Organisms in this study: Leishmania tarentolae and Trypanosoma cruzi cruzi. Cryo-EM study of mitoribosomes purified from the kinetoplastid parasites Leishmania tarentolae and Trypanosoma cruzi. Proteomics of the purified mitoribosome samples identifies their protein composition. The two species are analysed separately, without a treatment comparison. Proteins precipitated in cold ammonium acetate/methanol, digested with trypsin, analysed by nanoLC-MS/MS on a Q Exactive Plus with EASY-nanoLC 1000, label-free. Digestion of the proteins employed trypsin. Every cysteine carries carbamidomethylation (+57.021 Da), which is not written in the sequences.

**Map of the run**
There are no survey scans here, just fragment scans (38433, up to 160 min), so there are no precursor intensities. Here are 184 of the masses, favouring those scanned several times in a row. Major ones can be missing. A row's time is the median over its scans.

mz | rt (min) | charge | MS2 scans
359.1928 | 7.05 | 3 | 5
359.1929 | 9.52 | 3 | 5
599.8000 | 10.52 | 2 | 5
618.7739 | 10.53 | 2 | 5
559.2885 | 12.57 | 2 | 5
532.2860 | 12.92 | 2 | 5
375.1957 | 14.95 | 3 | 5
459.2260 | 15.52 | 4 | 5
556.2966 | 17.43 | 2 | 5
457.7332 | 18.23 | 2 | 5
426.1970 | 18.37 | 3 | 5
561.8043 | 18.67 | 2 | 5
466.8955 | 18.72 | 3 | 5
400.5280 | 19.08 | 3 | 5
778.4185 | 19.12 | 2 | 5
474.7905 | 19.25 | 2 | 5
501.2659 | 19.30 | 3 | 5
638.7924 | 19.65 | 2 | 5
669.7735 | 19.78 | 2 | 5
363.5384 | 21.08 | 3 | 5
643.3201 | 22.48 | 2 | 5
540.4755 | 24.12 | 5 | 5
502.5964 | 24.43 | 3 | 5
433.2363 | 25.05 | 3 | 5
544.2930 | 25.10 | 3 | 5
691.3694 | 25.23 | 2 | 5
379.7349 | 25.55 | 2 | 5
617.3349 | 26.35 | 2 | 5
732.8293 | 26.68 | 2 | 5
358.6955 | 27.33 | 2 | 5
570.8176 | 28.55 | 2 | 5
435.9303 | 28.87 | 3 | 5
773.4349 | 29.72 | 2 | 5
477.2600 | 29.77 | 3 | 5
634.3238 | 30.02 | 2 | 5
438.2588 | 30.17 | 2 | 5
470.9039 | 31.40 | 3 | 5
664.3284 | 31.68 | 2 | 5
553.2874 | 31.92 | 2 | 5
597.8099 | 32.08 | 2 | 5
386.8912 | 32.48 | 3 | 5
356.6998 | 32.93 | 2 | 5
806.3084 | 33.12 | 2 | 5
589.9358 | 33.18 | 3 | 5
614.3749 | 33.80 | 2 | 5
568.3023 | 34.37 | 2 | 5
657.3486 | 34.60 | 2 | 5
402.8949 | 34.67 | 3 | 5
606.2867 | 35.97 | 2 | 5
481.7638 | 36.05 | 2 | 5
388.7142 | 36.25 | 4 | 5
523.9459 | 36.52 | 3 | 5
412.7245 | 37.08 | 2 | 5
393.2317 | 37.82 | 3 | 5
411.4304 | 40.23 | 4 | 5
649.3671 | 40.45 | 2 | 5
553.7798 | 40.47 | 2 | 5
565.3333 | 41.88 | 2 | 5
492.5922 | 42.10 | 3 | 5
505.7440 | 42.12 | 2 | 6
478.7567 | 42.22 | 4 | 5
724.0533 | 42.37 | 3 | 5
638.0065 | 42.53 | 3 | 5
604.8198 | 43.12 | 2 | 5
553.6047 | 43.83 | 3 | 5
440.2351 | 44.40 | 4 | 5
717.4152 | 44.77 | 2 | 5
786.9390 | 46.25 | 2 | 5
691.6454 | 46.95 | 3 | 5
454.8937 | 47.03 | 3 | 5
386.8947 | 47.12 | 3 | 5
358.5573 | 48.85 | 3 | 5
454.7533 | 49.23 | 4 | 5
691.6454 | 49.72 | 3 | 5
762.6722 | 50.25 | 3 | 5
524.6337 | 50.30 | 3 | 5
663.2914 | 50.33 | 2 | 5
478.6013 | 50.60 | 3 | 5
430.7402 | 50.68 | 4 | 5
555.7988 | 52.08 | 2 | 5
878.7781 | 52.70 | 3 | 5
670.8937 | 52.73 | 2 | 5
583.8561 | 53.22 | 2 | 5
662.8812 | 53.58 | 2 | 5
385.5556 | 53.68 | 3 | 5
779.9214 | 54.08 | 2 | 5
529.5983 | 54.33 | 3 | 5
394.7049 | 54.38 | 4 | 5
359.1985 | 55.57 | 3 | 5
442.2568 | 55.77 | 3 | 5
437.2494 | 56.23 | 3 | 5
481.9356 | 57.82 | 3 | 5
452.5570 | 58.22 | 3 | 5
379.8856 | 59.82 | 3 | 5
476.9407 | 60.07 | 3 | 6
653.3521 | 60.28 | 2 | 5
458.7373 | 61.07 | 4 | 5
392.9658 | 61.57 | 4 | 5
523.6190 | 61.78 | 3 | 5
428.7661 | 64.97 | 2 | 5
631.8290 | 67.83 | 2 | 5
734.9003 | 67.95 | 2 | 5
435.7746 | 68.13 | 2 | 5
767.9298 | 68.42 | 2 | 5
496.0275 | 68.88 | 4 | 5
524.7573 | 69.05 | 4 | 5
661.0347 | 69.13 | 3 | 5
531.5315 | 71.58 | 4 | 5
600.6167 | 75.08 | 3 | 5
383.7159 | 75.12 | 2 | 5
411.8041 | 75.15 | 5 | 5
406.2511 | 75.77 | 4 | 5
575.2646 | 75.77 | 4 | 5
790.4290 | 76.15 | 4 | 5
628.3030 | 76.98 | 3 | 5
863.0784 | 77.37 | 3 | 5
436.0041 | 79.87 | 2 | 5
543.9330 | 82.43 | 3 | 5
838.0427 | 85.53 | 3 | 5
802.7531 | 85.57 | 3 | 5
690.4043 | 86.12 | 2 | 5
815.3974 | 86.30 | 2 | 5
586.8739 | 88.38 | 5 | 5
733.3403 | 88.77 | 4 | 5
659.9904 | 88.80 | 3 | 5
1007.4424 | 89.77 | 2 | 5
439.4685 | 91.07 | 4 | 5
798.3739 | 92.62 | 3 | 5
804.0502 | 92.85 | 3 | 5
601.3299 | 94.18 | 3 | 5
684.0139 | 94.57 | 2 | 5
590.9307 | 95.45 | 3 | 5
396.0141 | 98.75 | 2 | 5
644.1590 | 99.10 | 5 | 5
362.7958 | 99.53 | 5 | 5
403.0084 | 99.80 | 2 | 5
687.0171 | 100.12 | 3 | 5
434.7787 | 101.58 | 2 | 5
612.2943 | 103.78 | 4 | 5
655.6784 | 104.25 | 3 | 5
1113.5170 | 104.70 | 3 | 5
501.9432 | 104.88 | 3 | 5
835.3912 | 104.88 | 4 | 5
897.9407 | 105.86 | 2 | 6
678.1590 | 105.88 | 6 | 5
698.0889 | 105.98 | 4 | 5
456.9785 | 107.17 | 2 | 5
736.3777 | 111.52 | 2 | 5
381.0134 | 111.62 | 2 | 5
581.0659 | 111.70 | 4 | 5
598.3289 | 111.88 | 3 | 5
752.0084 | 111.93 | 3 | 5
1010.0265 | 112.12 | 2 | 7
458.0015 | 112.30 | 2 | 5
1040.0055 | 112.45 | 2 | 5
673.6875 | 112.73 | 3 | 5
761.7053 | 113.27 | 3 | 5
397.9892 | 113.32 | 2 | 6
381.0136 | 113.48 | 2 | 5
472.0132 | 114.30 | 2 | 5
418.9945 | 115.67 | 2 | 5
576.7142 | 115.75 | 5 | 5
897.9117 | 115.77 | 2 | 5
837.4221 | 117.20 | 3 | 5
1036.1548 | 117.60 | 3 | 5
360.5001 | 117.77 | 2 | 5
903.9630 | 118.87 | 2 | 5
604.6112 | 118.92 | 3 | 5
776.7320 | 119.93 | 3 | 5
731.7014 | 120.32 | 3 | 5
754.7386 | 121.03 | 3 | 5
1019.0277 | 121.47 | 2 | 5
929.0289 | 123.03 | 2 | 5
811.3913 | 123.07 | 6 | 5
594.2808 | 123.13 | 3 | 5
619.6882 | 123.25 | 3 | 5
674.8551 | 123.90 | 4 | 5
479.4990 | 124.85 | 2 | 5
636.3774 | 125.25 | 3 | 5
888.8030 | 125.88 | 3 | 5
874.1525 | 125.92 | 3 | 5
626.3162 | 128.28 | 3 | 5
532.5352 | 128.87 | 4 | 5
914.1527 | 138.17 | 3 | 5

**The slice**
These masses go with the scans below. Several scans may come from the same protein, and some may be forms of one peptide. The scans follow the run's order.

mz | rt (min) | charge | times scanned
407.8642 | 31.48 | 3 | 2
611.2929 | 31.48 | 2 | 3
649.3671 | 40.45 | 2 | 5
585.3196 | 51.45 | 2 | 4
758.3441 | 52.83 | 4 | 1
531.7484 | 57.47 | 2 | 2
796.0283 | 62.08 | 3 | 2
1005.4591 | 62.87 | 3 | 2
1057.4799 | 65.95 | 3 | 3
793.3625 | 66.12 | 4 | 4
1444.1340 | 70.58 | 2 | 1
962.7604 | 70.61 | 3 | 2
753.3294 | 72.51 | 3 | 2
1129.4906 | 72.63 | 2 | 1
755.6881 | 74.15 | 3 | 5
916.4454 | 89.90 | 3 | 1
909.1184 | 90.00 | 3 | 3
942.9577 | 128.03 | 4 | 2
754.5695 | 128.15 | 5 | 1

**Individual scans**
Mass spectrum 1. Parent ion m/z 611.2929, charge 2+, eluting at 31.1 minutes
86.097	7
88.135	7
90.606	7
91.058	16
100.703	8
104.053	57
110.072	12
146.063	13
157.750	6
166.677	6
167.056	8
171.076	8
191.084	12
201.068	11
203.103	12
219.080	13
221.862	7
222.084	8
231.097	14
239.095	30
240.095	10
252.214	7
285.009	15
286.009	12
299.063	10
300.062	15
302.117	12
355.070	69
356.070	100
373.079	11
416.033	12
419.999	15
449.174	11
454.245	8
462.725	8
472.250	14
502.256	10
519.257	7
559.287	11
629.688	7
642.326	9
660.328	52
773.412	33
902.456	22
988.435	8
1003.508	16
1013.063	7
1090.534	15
Interpretation: MSTEITSHTSK (prob. 0.99)
Protein: Uncharacterized protein (C3747_146g35, A0A2V2W7M5, Trypanosoma cruzi)
Annotated peaks:
| m/z | ion |
|---|---|
| 86.097 | Imm-L/I |
| 104.053 | Imm-M |
| 110.072 | Imm-H |
| 191.084 | a2 |
| 201.068 | b2-H2O |
| 203.103 | internal-TE-CO |
| 219.080 | b2 |
| 231.097 | internal-TE |
| 302.117 | b3-H2O |
| 449.174 | b4 |
| 454.245 | y4-H2O |
| 472.250 | y4 |
| 502.256 | y9 2+ |
| 559.287 | y5 |
| 642.326 | y6-H2O |
| 660.328 | y6 |
| 773.412 | y7 |
| 902.456 | y8 |
| 988.435 | b9 |
| 1003.508 | y9 |
| 1090.534 | y10 |

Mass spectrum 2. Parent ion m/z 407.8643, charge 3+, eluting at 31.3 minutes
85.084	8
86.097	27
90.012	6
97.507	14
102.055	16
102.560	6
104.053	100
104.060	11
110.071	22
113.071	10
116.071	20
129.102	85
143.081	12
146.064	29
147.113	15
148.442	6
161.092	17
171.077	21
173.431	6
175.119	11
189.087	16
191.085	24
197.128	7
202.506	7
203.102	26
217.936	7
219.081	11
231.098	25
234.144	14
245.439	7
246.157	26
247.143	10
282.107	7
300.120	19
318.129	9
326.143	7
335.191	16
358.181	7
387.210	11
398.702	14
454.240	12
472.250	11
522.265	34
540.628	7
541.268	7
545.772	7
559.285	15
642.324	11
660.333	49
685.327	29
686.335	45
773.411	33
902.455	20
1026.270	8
Same neutral mass as scan 1, in a different charge state and at about the same time. Recurring here: that scan's b2, y4, y5, y6, y7 and y8.
Interpretation: MSTEITSHTSK (prob. 0.99)
Protein: Uncharacterized protein (C3747_146g35, A0A2V2W7M5, Trypanosoma cruzi)
Annotated peaks:
| m/z | ion |
|---|---|
| 86.097 | Imm-L/I |
| 102.055 | Imm-E |
| 104.053 | Imm-M |
| 110.071 | Imm-H |
| 129.102 | y1-H2O |
| 147.113 | y1 |
| 161.092 | internal-ST-CO |
| 171.077 | internal-ST-H2O |
| 189.087 | internal-ST |
| 191.085 | a2 |
| 203.102 | internal-TE-CO |
| 219.081 | b2 |
| 231.098 | internal-TE |
| 234.144 | y2 |
| 300.120 | internal-STE-H2O |
| 318.129 | internal-STE |
| 326.143 | internal-TSH |
| 335.191 | y3 |
| 387.210 | y7 2+ |
| 454.240 | y4-H2O |
| 472.250 | y4 |
| 541.268 | y5-H2O |
| 545.772 | y10 2+ |
| 559.285 | y5 |
| 642.324 | y6-H2O |
| 660.333 | y6 |
| 773.411 | y7 |
| 902.455 | y8 |

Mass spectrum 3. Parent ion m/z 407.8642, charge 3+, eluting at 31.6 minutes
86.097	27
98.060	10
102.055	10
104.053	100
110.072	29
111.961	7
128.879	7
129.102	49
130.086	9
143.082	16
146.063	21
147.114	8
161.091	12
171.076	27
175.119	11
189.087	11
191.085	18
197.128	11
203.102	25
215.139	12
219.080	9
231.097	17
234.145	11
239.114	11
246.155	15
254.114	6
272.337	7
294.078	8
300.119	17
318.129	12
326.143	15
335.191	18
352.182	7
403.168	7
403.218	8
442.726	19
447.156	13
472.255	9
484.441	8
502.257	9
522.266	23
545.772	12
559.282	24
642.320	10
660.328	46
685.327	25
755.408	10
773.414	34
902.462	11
The same precursor as scan 2 and at about the same time. The peaks in common include scan 2's y2, y3, y4, y5, y6, y7, y8 and y10 2+.
Interpretation: MSTEITSHTSK (prob. 0.99)
Protein: Uncharacterized protein (C3747_146g35, A0A2V2W7M5, Trypanosoma cruzi)
Annotated peaks:
| m/z | ion |
|---|---|
| 86.097 | Imm-L/I |
| 102.055 | Imm-E |
| 104.053 | Imm-M |
| 110.072 | Imm-H |
| 129.102 | y1-H2O |
| 130.086 | y1-NH3 |
| 147.114 | y1 |
| 161.091 | internal-ST-CO |
| 171.076 | internal-ST-H2O |
| 189.087 | internal-ST |
| 191.085 | a2 |
| 197.128 | internal-IT-H2O |
| 203.102 | internal-TE-CO |
| 215.139 | internal-IT |
| 219.080 | b2 |
| 231.097 | internal-TE |
| 234.145 | y2 |
| 239.114 | internal-HT |
| 300.119 | internal-STE-H2O |
| 318.129 | internal-STE |
| 326.143 | internal-TSH |
| 335.191 | y3 |
| 442.726 | y8-H2O 2+ |
| 472.255 | y4 |
| 502.257 | y9 2+ |
| 545.772 | y10 2+ |
| 559.282 | y5 |
| 642.320 | y6-H2O |
| 660.328 | y6 |
| 755.408 | y7-H2O |
| 773.414 | y7 |
| 902.462 | y8 |

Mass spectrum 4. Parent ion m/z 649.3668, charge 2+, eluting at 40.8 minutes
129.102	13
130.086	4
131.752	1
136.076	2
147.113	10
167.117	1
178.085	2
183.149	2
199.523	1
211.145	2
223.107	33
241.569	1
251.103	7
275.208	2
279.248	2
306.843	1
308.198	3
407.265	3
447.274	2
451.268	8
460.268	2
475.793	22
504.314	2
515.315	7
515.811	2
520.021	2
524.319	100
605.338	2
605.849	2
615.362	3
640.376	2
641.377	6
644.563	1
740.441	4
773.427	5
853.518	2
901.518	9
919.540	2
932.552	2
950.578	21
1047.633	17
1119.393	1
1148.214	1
Interpretation: SYPPLVHASAKK (prob. 0.99)
Protein: Uncharacterized protein (C3747_146g35, A0A2V2W7M5, Trypanosoma cruzi)
Annotated peaks:
| m/z | ion |
|---|---|
| 129.102 | y1-H2O |
| 130.086 | y1-NH3 |
| 136.076 | Imm-Y |
| 147.113 | y1 |
| 183.149 | internal-PL-CO |
| 211.145 | internal-PL |
| 223.107 | a2 |
| 251.103 | b2 |
| 275.208 | y2 |
| 308.198 | internal-PPL |
| 407.265 | internal-PPLV |
| 447.274 | internal-PLVH |
| 475.793 | y9 2+ |
| 504.314 | y5 |
| 515.315 | y10-H2O 2+ |
| 515.811 | y10-NH3 2+ |
| 524.319 | y10 2+ |
| 605.338 | internal-PLVHAS |
| 605.849 | y11 2+ |
| 615.362 | internal-PPLVHA |
| 641.377 | y6 |
| 740.441 | y7 |
| 853.518 | y8 |
| 950.578 | y9 |
| 1047.633 | y10 |

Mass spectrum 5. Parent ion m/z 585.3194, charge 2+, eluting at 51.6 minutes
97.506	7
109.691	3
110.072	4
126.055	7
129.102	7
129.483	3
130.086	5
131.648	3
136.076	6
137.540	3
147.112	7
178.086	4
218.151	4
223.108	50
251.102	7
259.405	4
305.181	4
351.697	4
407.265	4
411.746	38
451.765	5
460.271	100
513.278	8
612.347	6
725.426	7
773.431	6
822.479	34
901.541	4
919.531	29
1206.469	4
Relative to scan 4, the neutral mass is about 128.09 Da lighter. The peaks in common include that scan's b2 and y1. Shifted by that mass, divided by the ion's charge: scan 4's y6 to 513.278 (y5 here), y7 to 612.347 (y6 here), y8 to 725.426 (y7 here), y9 to 822.479 (y8 here), y9 2+ to 411.746 (y8 2+ here).
Interpretation: SYPPLVHASAK (prob. 0.99)
Protein: Uncharacterized protein (C3747_146g35, A0A2V2W7M5, Trypanosoma cruzi)
Annotated peaks:
| m/z | ion |
|---|---|
| 110.072 | Imm-H |
| 129.102 | y1-H2O |
| 130.086 | y1-NH3 |
| 136.076 | Imm-Y |
| 147.112 | y1 |
| 218.151 | y2 |
| 223.108 | a2 |
| 251.102 | b2 |
| 305.181 | y3 |
| 407.265 | internal-PPLV |
| 411.746 | y8 2+ |
| 451.765 | y9-NH3 2+ |
| 460.271 | y9 2+ |
| 513.278 | y5 |
| 612.347 | y6 |
| 725.426 | y7 |
| 822.479 | y8 |
| 919.531 | y9 |

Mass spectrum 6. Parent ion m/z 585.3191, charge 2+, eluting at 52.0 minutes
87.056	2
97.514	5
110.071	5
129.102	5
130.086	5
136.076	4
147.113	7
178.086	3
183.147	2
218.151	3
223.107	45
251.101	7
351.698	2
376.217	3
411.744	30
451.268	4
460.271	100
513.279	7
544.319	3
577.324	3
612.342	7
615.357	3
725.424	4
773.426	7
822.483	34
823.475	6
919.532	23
Same precursor as scan 5 and at about the same time. Shared peaks include that scan's y2, y5, y6, y7, y8, y8 2+, y9 and y9 2+.
Interpretation: SYPPLVHASAK (prob. 0.99)
Protein: Uncharacterized protein (C3747_146g35, A0A2V2W7M5, Trypanosoma cruzi)
Annotated peaks:
| m/z | ion |
|---|---|
| 110.071 | Imm-H |
| 129.102 | y1-H2O |
| 130.086 | y1-NH3 |
| 136.076 | Imm-Y |
| 147.113 | y1 |
| 218.151 | y2 |
| 223.107 | a2 |
| 251.101 | b2 |
| 376.217 | y4 |
| 411.744 | y8 2+ |
| 451.268 | y9-H2O 2+ |
| 460.271 | y9 2+ |
| 513.279 | y5 |
| 544.319 | internal-PPLVH |
| 612.342 | y6 |
| 615.357 | internal-PPLVHA |
| 725.424 | y7 |
| 822.483 | y8 |
| 919.532 | y9 |

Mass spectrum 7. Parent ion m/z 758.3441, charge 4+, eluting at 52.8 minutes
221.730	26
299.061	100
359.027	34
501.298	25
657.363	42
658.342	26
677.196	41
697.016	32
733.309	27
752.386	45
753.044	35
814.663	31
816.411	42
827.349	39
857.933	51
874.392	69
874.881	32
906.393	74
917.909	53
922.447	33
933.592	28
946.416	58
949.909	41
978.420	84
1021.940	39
Interpretation: KTSAIEADATSGSGSTTM(+15.99)EEEQRQQSER (prob. 0.90)
Protein: Uncharacterized protein (C3747_146g35, A0A2V2W7M5, Trypanosoma cruzi)
Annotated peaks:
| m/z | ion |
|---|---|
| 501.298 | b5 |
| 733.309 | y11 2+ |
| 816.411 | b8 |
| 874.392 | y15-CH4SO 2+ |
| 906.393 | y15 2+ |
| 917.909 | y16-CH4SO 2+ |
| 946.416 | y17-CH4SO 2+ |
| 949.909 | y16 2+ |
| 978.420 | y17 2+ |
| 1021.940 | y18 2+ |

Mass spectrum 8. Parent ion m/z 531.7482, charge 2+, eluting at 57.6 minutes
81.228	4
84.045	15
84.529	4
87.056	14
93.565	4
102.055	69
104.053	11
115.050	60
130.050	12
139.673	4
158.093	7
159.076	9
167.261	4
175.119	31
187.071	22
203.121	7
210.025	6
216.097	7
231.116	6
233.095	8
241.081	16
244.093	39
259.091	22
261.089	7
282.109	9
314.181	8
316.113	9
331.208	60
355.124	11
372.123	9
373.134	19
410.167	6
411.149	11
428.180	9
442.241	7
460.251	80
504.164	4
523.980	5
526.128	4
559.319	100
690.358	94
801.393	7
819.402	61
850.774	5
Interpretation: GGEEMVEGVR (prob. 0.99)
Protein: Uncharacterized protein (C3747_146g35, A0A2V2W7M5, Trypanosoma cruzi)
Annotated peaks:
| m/z | ion |
|---|---|
| 84.045 | Imm-E-H2O |
| 87.056 | a2 |
| 102.055 | Imm-E |
| 104.053 | Imm-M |
| 115.050 | b2 |
| 158.093 | y1-NH3 |
| 159.076 | internal-GE-CO |
| 175.119 | y1 |
| 187.071 | internal-GE |
| 203.121 | internal-MV-CO |
| 216.097 | a3 |
| 231.116 | internal-MV |
| 233.095 | internal-EM-CO |
| 241.081 | internal-EE-H2O |
| 244.093 | b3 |
| 259.091 | internal-EE |
| 261.089 | internal-EM |
| 314.181 | y3-NH3 |
| 316.113 | internal-GEE |
| 331.208 | y3 |
| 355.124 | b4-H2O |
| 373.134 | b4 |
| 442.241 | y4-H2O |
| 460.251 | y4 |
| 559.319 | y5 |
| 690.358 | y6 |
| 801.393 | y7-H2O |
| 819.402 | y7 |

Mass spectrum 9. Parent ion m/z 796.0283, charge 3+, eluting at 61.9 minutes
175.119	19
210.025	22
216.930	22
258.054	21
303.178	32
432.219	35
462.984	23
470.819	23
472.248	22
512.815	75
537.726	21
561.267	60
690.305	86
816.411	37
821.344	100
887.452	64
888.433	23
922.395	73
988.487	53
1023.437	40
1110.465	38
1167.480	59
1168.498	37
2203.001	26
Interpretation: KTSAIEADATSGSGSTTMEEEQR (prob. 0.99)
Protein: Uncharacterized protein (C3747_146g35, A0A2V2W7M5, Trypanosoma cruzi)
Annotated peaks:
| m/z | ion |
|---|---|
| 175.119 | y1 |
| 303.178 | y2 |
| 432.219 | y3 |
| 561.267 | y4 |
| 690.305 | y5 |
| 816.411 | b8 |
| 821.344 | y6 |
| 887.452 | b9 |
| 922.395 | y7 |
| 988.487 | b10 |
| 1023.437 | y8 |
| 1110.465 | y9 |
| 1167.480 | y10 |

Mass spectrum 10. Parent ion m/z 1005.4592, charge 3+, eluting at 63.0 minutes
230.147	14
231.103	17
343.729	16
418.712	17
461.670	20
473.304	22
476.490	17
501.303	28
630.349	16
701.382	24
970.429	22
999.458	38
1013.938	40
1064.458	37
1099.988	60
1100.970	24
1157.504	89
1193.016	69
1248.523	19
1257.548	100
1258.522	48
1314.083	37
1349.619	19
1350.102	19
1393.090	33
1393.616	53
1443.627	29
Compared with scan 7, this peptide measures about 15.99 Da lighter. Shared peaks include scan 7's b5. Shifted by that mass, divided by the ion's charge: scan 7's y17 2+ to 970.429, y18 2+ to 1013.938.
Interpretation: KTSAIEADATSGSGSTTMEEEQRQQSER (prob. 0.90)
Protein: Uncharacterized protein (C3747_146g35, A0A2V2W7M5, Trypanosoma cruzi)
Annotated peaks:
| m/z | ion |
|---|---|
| 230.147 | b2 |
| 501.303 | b5 |
| 630.349 | b6 |
| 701.382 | b7 |
| 970.429 | y17 2+ |
| 999.458 | parent-H2O 3+ |
| 1013.938 | y18 2+ |
| 1064.458 | y19 2+ |
| 1099.988 | y20 2+ |
| 1157.504 | y21 2+ |
| 1193.016 | y22 2+ |
| 1248.523 | y23-H2O 2+ |
| 1257.548 | y23 2+ |
| 1314.083 | y24 2+ |
| 1349.619 | y25 2+ |
| 1393.090 | y26 2+ |
| 1443.627 | y27 2+ |

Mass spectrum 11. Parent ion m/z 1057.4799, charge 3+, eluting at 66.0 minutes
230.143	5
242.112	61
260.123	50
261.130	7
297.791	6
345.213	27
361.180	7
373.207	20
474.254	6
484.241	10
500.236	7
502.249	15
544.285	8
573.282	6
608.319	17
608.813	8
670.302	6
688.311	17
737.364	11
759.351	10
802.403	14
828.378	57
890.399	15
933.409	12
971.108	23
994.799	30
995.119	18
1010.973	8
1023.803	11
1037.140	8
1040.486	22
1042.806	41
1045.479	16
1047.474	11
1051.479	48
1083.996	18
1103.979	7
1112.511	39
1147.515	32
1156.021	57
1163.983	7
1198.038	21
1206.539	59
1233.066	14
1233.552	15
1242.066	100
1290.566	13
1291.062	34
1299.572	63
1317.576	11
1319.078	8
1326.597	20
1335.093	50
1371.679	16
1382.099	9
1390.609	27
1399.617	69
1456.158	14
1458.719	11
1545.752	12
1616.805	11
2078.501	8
Interpretation: TSAIEADATSGSGSTTMEEEQRQQSERQR (prob. 0.99)
Protein: Uncharacterized protein (C3747_146g35, A0A2V2W7M5, Trypanosoma cruzi)
Annotated peaks:
| m/z | ion |
|---|---|
| 230.143 | y3 2+ |
| 242.112 | b3-H2O |
| 260.123 | b3 |
| 345.213 | a4 |
| 373.207 | b4 |
| 474.254 | a5 |
| 484.241 | b5-H2O |
| 502.249 | b5 |
| 544.285 | y8 2+ |
| 573.282 | b6 |
| 608.319 | y9 2+ |
| 670.302 | b7-H2O |
| 688.311 | b7 |
| 737.364 | y11 2+ |
| 759.351 | b8 |
| 971.108 | y26 3+ |
| 1023.803 | y28 3+ |
| 1040.486 | y17 2+ |
| 1051.479 | parent-H2O 3+ |
| 1083.996 | y18 2+ |
| 1103.979 | y19-NH3 2+ |
| 1112.511 | y19 2+ |
| 1147.515 | y20-NH3 2+ |
| 1156.021 | y20 2+ |
| 1198.038 | y21-NH3 2+ |
| 1206.539 | y21 2+ |
| 1233.066 | y22-H2O 2+ |
| 1233.552 | y22-NH3 2+ |
| 1242.066 | y22 2+ |
| 1290.566 | y23-H2O 2+ |
| 1291.062 | y23-NH3 2+ |
| 1299.572 | y23 2+ |
| 1326.597 | y24-NH3 2+ |
| 1335.093 | y24 2+ |
| 1390.609 | y25-H2O 2+ |
| 1399.617 | y25 2+ |
| 1456.158 | y26 2+ |

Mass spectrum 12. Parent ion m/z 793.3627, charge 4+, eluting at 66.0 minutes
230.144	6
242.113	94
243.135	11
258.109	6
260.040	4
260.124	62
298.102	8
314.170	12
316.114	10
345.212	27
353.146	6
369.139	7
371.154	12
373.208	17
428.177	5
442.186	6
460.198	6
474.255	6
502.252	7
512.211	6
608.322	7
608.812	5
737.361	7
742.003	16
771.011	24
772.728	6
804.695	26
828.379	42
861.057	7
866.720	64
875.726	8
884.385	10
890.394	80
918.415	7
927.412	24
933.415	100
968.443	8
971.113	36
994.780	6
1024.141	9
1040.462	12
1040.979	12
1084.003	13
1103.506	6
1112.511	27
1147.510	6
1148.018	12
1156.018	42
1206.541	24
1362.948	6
The same neutral mass as scan 11, in a different charge state and at about the same time. Recurring here: that scan's y3 2+, y9 2+, y11 2+, y18 2+, y19 2+, y20 2+, y21 2+ and y26 3+.
Interpretation: TSAIEADATSGSGSTTMEEEQRQQSERQR (prob. 0.99)
Protein: Uncharacterized protein (C3747_146g35, A0A2V2W7M5, Trypanosoma cruzi)
Annotated peaks:
| m/z | ion |
|---|---|
| 230.144 | y3 2+ |
| 242.113 | b3-H2O |
| 243.135 | internal-IE |
| 258.109 | internal-EQ |
| 260.124 | b3 |
| 298.102 | internal-EAD-H2O |
| 314.170 | internal-AIE |
| 316.114 | internal-EAD |
| 345.212 | a4 |
| 373.208 | b4 |
| 474.255 | a5 |
| 502.252 | b5 |
| 608.322 | y9 2+ |
| 737.361 | y11 2+ |
| 742.003 | y19 3+ |
| 771.011 | y20 3+ |
| 804.695 | y21 3+ |
| 828.379 | y22 3+ |
| 866.720 | y23 3+ |
| 890.394 | y24 3+ |
| 933.415 | y25 3+ |
| 968.443 | y15 2+ |
| 971.113 | y26 3+ |
| 994.780 | y27 3+ |
| 1040.462 | y17 2+ |
| 1084.003 | y18 2+ |
| 1103.506 | y19-H2O 2+ |
| 1112.511 | y19 2+ |
| 1147.510 | y20-NH3 2+ |
| 1148.018 | y20-NH3 2+ iso1 |
| 1156.018 | y20 2+ |
| 1206.541 | y21 2+ |

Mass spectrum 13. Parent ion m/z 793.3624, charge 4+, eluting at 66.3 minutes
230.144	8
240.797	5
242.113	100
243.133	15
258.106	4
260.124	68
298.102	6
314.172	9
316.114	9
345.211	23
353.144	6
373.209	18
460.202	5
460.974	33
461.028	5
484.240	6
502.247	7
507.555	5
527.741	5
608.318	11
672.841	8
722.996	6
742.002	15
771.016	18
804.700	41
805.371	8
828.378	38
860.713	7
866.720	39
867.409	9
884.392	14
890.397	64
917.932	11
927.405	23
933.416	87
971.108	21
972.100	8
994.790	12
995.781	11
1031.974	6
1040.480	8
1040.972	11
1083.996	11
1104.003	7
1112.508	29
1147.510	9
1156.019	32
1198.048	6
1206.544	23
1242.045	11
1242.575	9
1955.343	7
The same precursor as scan 12 and at about the same time. The peaks in common include that scan's y21 2+, y21 3+, y22 3+, y23 3+, y24 3+, y25 3+, y26 3+ and y27 3+.
Interpretation: TSAIEADATSGSGSTTMEEEQRQQSERQR (prob. 0.99)
Protein: Uncharacterized protein (C3747_146g35, A0A2V2W7M5, Trypanosoma cruzi)
Annotated peaks:
| m/z | ion |
|---|---|
| 230.144 | y3 2+ |
| 242.113 | b3-H2O |
| 243.133 | internal-IE |
| 258.106 | internal-EQ |
| 260.124 | b3 |
| 298.102 | internal-EAD-H2O |
| 314.172 | internal-AIE |
| 316.114 | internal-EAD |
| 345.211 | a4 |
| 373.209 | b4 |
| 484.240 | b5-H2O |
| 502.247 | b5 |
| 608.318 | y9 2+ |
| 672.841 | y10 2+ |
| 722.996 | y18 3+ |
| 742.002 | y19 3+ |
| 771.016 | y20 3+ |
| 804.700 | y21 3+ |
| 828.378 | y22 3+ |
| 866.720 | y23 3+ |
| 867.409 | y13 2+ |
| 890.397 | y24 3+ |
| 917.932 | y14 2+ |
| 933.416 | y25 3+ |
| 971.108 | y26 3+ |
| 994.790 | y27 3+ |
| 1031.974 | y17-NH3 2+ |
| 1040.480 | y17 2+ |
| 1083.996 | y18 2+ |
| 1104.003 | y19-NH3 2+ |
| 1112.508 | y19 2+ |
| 1147.510 | y20-NH3 2+ |
| 1156.019 | y20 2+ |
| 1206.544 | y21 2+ |

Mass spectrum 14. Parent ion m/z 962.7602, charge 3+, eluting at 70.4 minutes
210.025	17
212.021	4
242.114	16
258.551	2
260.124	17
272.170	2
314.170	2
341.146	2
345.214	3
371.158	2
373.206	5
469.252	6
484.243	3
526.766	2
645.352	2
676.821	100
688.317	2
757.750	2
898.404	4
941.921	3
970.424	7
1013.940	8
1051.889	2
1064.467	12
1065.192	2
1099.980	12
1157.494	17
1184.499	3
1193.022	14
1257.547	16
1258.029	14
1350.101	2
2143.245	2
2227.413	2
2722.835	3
Against scan 10, the neutral mass is about 128.10 Da lighter. Shared peaks include scan 10's y17 2+, y18 2+, y19 2+, y20 2+, y21 2+, y22 2+ and y23 2+. Shifted by that mass: that scan's b5 to 373.206 (b4 here).
Interpretation: TSAIEADATSGSGSTTMEEEQRQQSER (prob. 0.90)
Protein: Uncharacterized protein (C3747_146g35, A0A2V2W7M5, Trypanosoma cruzi)
Annotated peaks:
| m/z | ion |
|---|---|
| 242.114 | b3-H2O |
| 260.124 | b3 |
| 314.170 | internal-AIE |
| 345.214 | a4 |
| 373.206 | b4 |
| 484.243 | b5-H2O |
| 688.317 | b7 |
| 898.404 | y15 2+ |
| 941.921 | y16 2+ |
| 970.424 | y17 2+ |
| 1013.940 | y18 2+ |
| 1064.467 | y19 2+ |
| 1099.980 | y20 2+ |
| 1157.494 | y21 2+ |
| 1184.499 | b23 2+ |
| 1193.022 | y22 2+ |
| 1257.547 | y23 2+ |

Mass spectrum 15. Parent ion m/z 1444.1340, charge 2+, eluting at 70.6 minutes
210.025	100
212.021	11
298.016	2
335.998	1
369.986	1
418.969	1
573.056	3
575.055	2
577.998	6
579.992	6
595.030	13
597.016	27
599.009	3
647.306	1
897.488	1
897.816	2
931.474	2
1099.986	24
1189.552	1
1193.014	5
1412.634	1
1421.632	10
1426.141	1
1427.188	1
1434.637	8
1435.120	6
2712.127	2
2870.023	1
Interpretation: TSAIEADATSGSGSTTMEEEQRQQSER selected as M+1 (prob. 0.60); else something else (prob. 0.40)
Protein: Uncharacterized protein (C3747_146g35, A0A2V2W7M5, Trypanosoma cruzi), if the peptide is right
Annotated peaks:
| m/z | ion |
|---|---|
| 647.306 | y5 |
| 931.474 | y7 |
| 1099.986 | y20 2+ |
| 1189.552 | y9 |
| 1193.014 | y22 2+ |
| 1434.637 | parent-H2O 2+ |
| 1435.120 | parent-NH3 2+ |
| 2712.127 | b26 |

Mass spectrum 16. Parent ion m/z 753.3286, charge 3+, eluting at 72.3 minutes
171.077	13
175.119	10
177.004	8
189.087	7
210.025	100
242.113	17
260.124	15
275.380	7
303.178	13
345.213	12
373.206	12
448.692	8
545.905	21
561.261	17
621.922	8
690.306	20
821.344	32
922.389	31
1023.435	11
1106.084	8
Compared with scan 9, this peptide measures about 128.10 Da lighter. Shared peaks include scan 9's y1, y2, y4, y5, y6, y7 and y8.
Interpretation: TSAIEADATSGSGSTTMEEEQR (prob. 0.90)
Protein: Uncharacterized protein (C3747_146g35, A0A2V2W7M5, Trypanosoma cruzi)
Annotated peaks:
| m/z | ion |
|---|---|
| 171.077 | b2-H2O |
| 175.119 | y1 |
| 189.087 | b2 |
| 242.113 | b3-H2O |
| 260.124 | b3 |
| 303.178 | y2 |
| 345.213 | a4 |
| 373.206 | b4 |
| 561.261 | y4 |
| 690.306 | y5 |
| 821.344 | y6 |
| 922.389 | y7 |
| 1023.435 | y8 |

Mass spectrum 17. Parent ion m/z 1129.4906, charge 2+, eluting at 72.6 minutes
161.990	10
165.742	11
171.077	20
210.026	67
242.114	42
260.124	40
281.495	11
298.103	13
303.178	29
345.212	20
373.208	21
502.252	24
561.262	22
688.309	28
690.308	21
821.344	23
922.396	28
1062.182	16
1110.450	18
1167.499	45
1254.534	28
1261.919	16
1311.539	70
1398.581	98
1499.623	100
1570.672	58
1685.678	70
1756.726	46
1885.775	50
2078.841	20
The same neutral mass as scan 16, in a different charge state and at about the same time. The peaks in common include that scan's b3, b4, y2, y4, y5, y6 and y7.
Interpretation: TSAIEADATSGSGSTTMEEEQR (prob. 0.99)
Protein: Uncharacterized protein (C3747_146g35, A0A2V2W7M5, Trypanosoma cruzi)
Annotated peaks:
| m/z | ion |
|---|---|
| 171.077 | b2-H2O |
| 242.114 | b3-H2O |
| 260.124 | b3 |
| 303.178 | y2 |
| 345.212 | a4 |
| 373.208 | b4 |
| 502.252 | b5 |
| 561.262 | y4 |
| 688.309 | b7 |
| 690.308 | y5 |
| 821.344 | y6 |
| 922.396 | y7 |
| 1167.499 | y10 |
| 1254.534 | y11 |
| 1311.539 | y12 |
| 1398.581 | y13 |
| 1499.623 | y14 |
| 1570.672 | y15 |
| 1685.678 | y16 |
| 1756.726 | y17 |
| 1885.775 | y18 |

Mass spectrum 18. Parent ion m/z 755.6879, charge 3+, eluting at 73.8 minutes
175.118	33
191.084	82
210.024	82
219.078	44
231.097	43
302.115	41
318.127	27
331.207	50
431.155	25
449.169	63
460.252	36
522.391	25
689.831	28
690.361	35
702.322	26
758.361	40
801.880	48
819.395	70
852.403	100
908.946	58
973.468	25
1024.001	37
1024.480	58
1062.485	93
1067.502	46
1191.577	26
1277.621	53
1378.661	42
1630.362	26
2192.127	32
Relative to scan 1, this peptide measures about 1043.47 Da heavier. Recurring here: that scan's b2 and b4. Moved by the same mass, divided by the ion's charge: scan 1's y9 2+ to 1024.001 (y19 2+ here).
Interpretation: MSTEITSHTSKGGEEMVEGVR (prob. 0.99)
Protein: Uncharacterized protein (C3747_146g35, A0A2V2W7M5, Trypanosoma cruzi)
Annotated peaks:
| m/z | ion |
|---|---|
| 175.118 | y1 |
| 191.084 | a2 |
| 219.078 | b2 |
| 231.097 | internal-TE |
| 302.115 | b3-H2O |
| 318.127 | internal-STE |
| 331.207 | y3 |
| 431.155 | b4-H2O |
| 449.169 | b4 |
| 460.252 | y4 |
| 689.831 | y13 2+ |
| 690.361 | y6 |
| 758.361 | y14 2+ |
| 801.880 | y15 2+ |
| 819.395 | y7 |
| 852.403 | y16 2+ |
| 908.946 | y17 2+ |
| 973.468 | y18 2+ |
| 1024.001 | y19 2+ |
| 1062.485 | y10 |
| 1067.502 | y20 2+ |
| 1277.621 | y12 |
| 1378.661 | y13 |

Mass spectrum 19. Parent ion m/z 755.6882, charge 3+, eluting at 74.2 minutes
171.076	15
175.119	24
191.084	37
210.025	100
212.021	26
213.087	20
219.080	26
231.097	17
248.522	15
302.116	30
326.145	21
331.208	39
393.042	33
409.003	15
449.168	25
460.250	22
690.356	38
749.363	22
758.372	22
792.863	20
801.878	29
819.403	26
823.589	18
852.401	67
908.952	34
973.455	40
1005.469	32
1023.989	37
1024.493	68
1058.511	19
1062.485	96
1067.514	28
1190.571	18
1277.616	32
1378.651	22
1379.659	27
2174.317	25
The same precursor as scan 18 and at about the same time. Recurring here: scan 18's y13, y14 2+, y15 2+, y16 2+, y17 2+, y18 2+, y19 2+ and y20 2+.
Interpretation: MSTEITSHTSKGGEEMVEGVR (prob. 0.99)
Protein: Uncharacterized protein (C3747_146g35, A0A2V2W7M5, Trypanosoma cruzi)
Annotated peaks:
| m/z | ion |
|---|---|
| 175.119 | y1 |
| 191.084 | a2 |
| 213.087 | internal-TE-H2O |
| 219.080 | b2 |
| 231.097 | internal-TE |
| 302.116 | b3-H2O |
| 326.145 | internal-TSH |
| 331.208 | y3 |
| 449.168 | b4 |
| 460.250 | y4 |
| 690.356 | y6 |
| 749.363 | y14-H2O 2+ |
| 758.372 | y14 2+ |
| 792.863 | y15-H2O 2+ |
| 801.878 | y15 2+ |
| 819.403 | y7 |
| 852.401 | y16 2+ |
| 908.952 | y17 2+ |
| 973.455 | y18 2+ |
| 1005.469 | y9 |
| 1023.989 | y19 2+ |
| 1024.493 | y19 2+ iso1 |
| 1058.511 | y20-H2O 2+ |
| 1062.485 | y10 |
| 1067.514 | y20 2+ |
| 1190.571 | y11 |
| 1277.616 | y12 |
| 1378.651 | y13 |
| 1379.659 | y13 iso1 |

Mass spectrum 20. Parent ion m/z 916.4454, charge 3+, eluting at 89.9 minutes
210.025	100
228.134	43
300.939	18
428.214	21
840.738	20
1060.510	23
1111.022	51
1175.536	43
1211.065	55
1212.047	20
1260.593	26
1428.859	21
Interpretation: GAVVAETSEASGVKDVALQEASHGEQR + a sodium ion in place of a proton (+21.982 Da) (site open) (prob. 0.40); else something else (prob. 0.60)
Protein: Uncharacterized protein (C3747_146g35, A0A2V2W7M5, Trypanosoma cruzi), if the peptide is right
Annotated peaks:
| m/z | ion |
|---|---|
| 228.134 | b3 |
| 840.738 | y24 3+ |
| 1060.510 | y20 2+ |
| 1111.022 | y21 2+ |
| 1175.536 | y22 2+ |
| 1211.065 | y23 2+ |
| 1260.593 | y24 2+ |

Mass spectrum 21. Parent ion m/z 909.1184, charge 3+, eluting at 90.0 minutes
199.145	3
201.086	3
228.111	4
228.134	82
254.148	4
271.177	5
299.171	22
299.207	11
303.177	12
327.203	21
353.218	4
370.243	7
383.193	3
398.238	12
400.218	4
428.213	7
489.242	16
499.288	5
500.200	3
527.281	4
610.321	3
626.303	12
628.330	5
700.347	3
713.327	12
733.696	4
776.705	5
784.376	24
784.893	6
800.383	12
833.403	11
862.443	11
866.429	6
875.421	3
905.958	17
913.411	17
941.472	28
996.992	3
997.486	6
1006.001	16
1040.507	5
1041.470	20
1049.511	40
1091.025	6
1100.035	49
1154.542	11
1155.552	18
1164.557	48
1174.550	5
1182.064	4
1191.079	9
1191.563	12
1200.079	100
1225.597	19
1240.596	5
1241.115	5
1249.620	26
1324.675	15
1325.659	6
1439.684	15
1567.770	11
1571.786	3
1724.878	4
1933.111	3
Interpretation: GAVVAETSEASGVKDVALQEASHGEQR (prob. 0.99)
Protein: Uncharacterized protein (C3747_146g35, A0A2V2W7M5, Trypanosoma cruzi)
Annotated peaks:
| m/z | ion |
|---|---|
| 199.145 | internal-VV |
| 201.086 | internal-AE |
| 228.134 | b3 |
| 299.207 | a4 |
| 303.177 | y2 |
| 327.203 | b4 |
| 370.243 | a5 |
| 398.238 | b5 |
| 400.218 | internal-GVKD |
| 489.242 | y4 |
| 499.288 | a6 |
| 527.281 | b6 |
| 610.321 | b7-H2O |
| 626.303 | y5 |
| 628.330 | b7 |
| 713.327 | y6 |
| 784.376 | y7 |
| 833.403 | y24 3+ |
| 862.443 | y16 2+ |
| 866.429 | y25 3+ |
| 905.958 | y17 2+ |
| 913.411 | y8 |
| 941.472 | y18 2+ |
| 996.992 | y19-H2O 2+ |
| 997.486 | y19-NH3 2+ |
| 1006.001 | y19 2+ |
| 1040.507 | y20-H2O 2+ |
| 1041.470 | y9 |
| 1049.511 | y20 2+ |
| 1091.025 | y21-H2O 2+ |
| 1100.035 | y21 2+ |
| 1154.542 | y10 |
| 1155.552 | y22-H2O 2+ |
| 1164.557 | y22 2+ |
| 1191.079 | y23-H2O 2+ |
| 1191.563 | y23-NH3 2+ |
| 1200.079 | y23 2+ |
| 1225.597 | y11 |
| 1240.596 | y24-H2O 2+ |
| 1241.115 | y24-NH3 2+ |
| 1249.620 | y24 2+ |
| 1324.675 | y12 |
| 1325.659 | y26-H2O 2+ |
| 1439.684 | y13 |
| 1567.770 | y14 |
| 1571.786 | b17 |

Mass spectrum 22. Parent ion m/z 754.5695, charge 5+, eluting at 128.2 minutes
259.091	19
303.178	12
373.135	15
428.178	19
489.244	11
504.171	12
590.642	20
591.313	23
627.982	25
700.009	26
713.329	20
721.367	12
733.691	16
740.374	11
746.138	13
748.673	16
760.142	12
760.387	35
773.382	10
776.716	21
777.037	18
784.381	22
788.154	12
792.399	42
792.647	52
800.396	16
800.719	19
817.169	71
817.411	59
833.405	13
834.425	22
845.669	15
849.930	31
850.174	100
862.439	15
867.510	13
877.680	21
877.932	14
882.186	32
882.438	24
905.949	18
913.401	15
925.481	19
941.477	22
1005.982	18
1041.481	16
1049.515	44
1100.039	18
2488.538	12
Relative to scan 21, the neutral mass is about 1043.48 Da heavier. Recurring here: scan 21's y9, y16 2+, y17 2+, y18 2+, y19 2+, y20 2+, y21 2+ and y24 3+.
Interpretation: GGEEMVEGVRGAVVAETSEASGVKDVALQEASHGEQR (prob. 0.90)
Protein: Uncharacterized protein (C3747_146g35, A0A2V2W7M5, Trypanosoma cruzi)
Annotated peaks:
| m/z | ion |
|---|---|
| 303.178 | y2 |
| 373.135 | b4 |
| 489.244 | y4 |
| 504.171 | b5 |
| 627.982 | y18 3+ |
| 700.009 | y20 3+ |
| 713.329 | y6 |
| 721.367 | b15 2+ |
| 733.691 | y21 3+ |
| 776.716 | y22 3+ |
| 784.381 | y7 |
| 800.396 | y23 3+ |
| 833.405 | y24 3+ |
| 862.439 | y16 2+ |
| 905.949 | y17 2+ |
| 913.401 | y8 |
| 941.477 | y18 2+ |
| 1005.982 | y19 2+ |
| 1041.481 | y9 |
| 1049.515 | y20 2+ |
| 1100.039 | y21 2+ |

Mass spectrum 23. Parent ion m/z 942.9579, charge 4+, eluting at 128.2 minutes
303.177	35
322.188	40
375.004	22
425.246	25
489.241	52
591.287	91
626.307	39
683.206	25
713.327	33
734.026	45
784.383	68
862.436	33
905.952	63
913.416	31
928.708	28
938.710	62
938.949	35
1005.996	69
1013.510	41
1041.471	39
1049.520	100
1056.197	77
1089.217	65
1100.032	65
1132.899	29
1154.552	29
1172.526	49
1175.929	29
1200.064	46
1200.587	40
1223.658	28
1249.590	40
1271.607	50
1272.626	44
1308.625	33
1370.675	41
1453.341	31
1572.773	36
Same neutral mass as scan 22, at another charge and at about the same time. Recurring here: scan 22's y7, y8, y9, y16 2+, y17 2+, y19 2+, y20 2+ and y21 2+.
Interpretation: GGEEMVEGVRGAVVAETSEASGVKDVALQEASHGEQR (prob. 0.99)
Protein: Uncharacterized protein (C3747_146g35, A0A2V2W7M5, Trypanosoma cruzi)
Annotated peaks:
| m/z | ion |
|---|---|
| 303.177 | y2 |
| 489.241 | y4 |
| 626.307 | y5 |
| 713.327 | y6 |
| 784.383 | y7 |
| 862.436 | y16 2+ |
| 905.952 | y17 2+ |
| 913.416 | y8 |
| 928.708 | y36 4+ |
| 938.710 | parent-NH3 4+ |
| 1005.996 | y19 2+ |
| 1041.471 | y9 |
| 1049.520 | y20 2+ |
| 1056.197 | y31 3+ |
| 1089.217 | y32 3+ |
| 1100.032 | y21 2+ |
| 1132.899 | y33 3+ |
| 1154.552 | y10 |
| 1172.526 | b12 |
| 1175.929 | y34 3+ |
| 1200.064 | y23 2+ |
| 1249.590 | y24 2+ |
| 1271.607 | b13 |
| 1272.626 | b26 2+ |
| 1370.675 | b14 |

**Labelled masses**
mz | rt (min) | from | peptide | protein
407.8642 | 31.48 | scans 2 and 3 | MSTEITSHTSK | Uncharacterized protein (A0A2V2W7M5)
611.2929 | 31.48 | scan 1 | MSTEITSHTSK | Uncharacterized protein (A0A2V2W7M5)
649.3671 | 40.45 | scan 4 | SYPPLVHASAKK | Uncharacterized protein (A0A2V2W7M5)
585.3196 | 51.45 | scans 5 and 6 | SYPPLVHASAK | Uncharacterized protein (A0A2V2W7M5)
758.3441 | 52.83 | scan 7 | KTSAIEADATSGSGSTTM(+15.99)EEEQRQQSER | Uncharacterized protein (A0A2V2W7M5)
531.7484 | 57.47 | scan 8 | GGEEMVEGVR | Uncharacterized protein (A0A2V2W7M5)
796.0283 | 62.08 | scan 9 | KTSAIEADATSGSGSTTMEEEQR | Uncharacterized protein (A0A2V2W7M5)
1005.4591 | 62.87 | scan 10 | KTSAIEADATSGSGSTTMEEEQRQQSER | Uncharacterized protein (A0A2V2W7M5)
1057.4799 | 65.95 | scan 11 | TSAIEADATSGSGSTTMEEEQRQQSERQR | Uncharacterized protein (A0A2V2W7M5)
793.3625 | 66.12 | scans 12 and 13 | TSAIEADATSGSGSTTMEEEQRQQSERQR | Uncharacterized protein (A0A2V2W7M5)
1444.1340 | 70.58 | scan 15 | TSAIEADATSGSGSTTMEEEQRQQSER selected as M+1 (uncertain) | Uncharacterized protein (A0A2V2W7M5), if the peptide is right
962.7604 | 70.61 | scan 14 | TSAIEADATSGSGSTTMEEEQRQQSER | Uncharacterized protein (A0A2V2W7M5)
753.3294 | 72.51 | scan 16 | TSAIEADATSGSGSTTMEEEQR | Uncharacterized protein (A0A2V2W7M5)
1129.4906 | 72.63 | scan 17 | TSAIEADATSGSGSTTMEEEQR | Uncharacterized protein (A0A2V2W7M5)
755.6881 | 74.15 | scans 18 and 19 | MSTEITSHTSKGGEEMVEGVR | Uncharacterized protein (A0A2V2W7M5)
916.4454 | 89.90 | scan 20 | GAVVAETSEASGVKDVALQEASHGEQR with a sodium ion in place of a proton (+21.982 Da) (unlocalised) (only a guess) | Uncharacterized protein (A0A2V2W7M5), if the peptide is right
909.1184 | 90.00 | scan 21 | GAVVAETSEASGVKDVALQEASHGEQR | Uncharacterized protein (A0A2V2W7M5)
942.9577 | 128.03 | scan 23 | GGEEMVEGVRGAVVAETSEASGVKDVALQEASHGEQR | Uncharacterized protein (A0A2V2W7M5)
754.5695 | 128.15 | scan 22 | GGEEMVEGVRGAVVAETSEASGVKDVALQEASHGEQR | Uncharacterized protein (A0A2V2W7M5)

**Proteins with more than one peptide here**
- Scans 1, 2, 3, 4, 5, 6, 7, 8, 9, 10, 11, 12, 13, 14, 16, 17, 18, 19, 21, 22 and 23: 12 peptides of Uncharacterized protein (C3747_146g35, A0A2V2W7M5, Trypanosoma cruzi). These scans cover residues 408-496 of its 677 residues. Scans 15 and 20 may belong here too.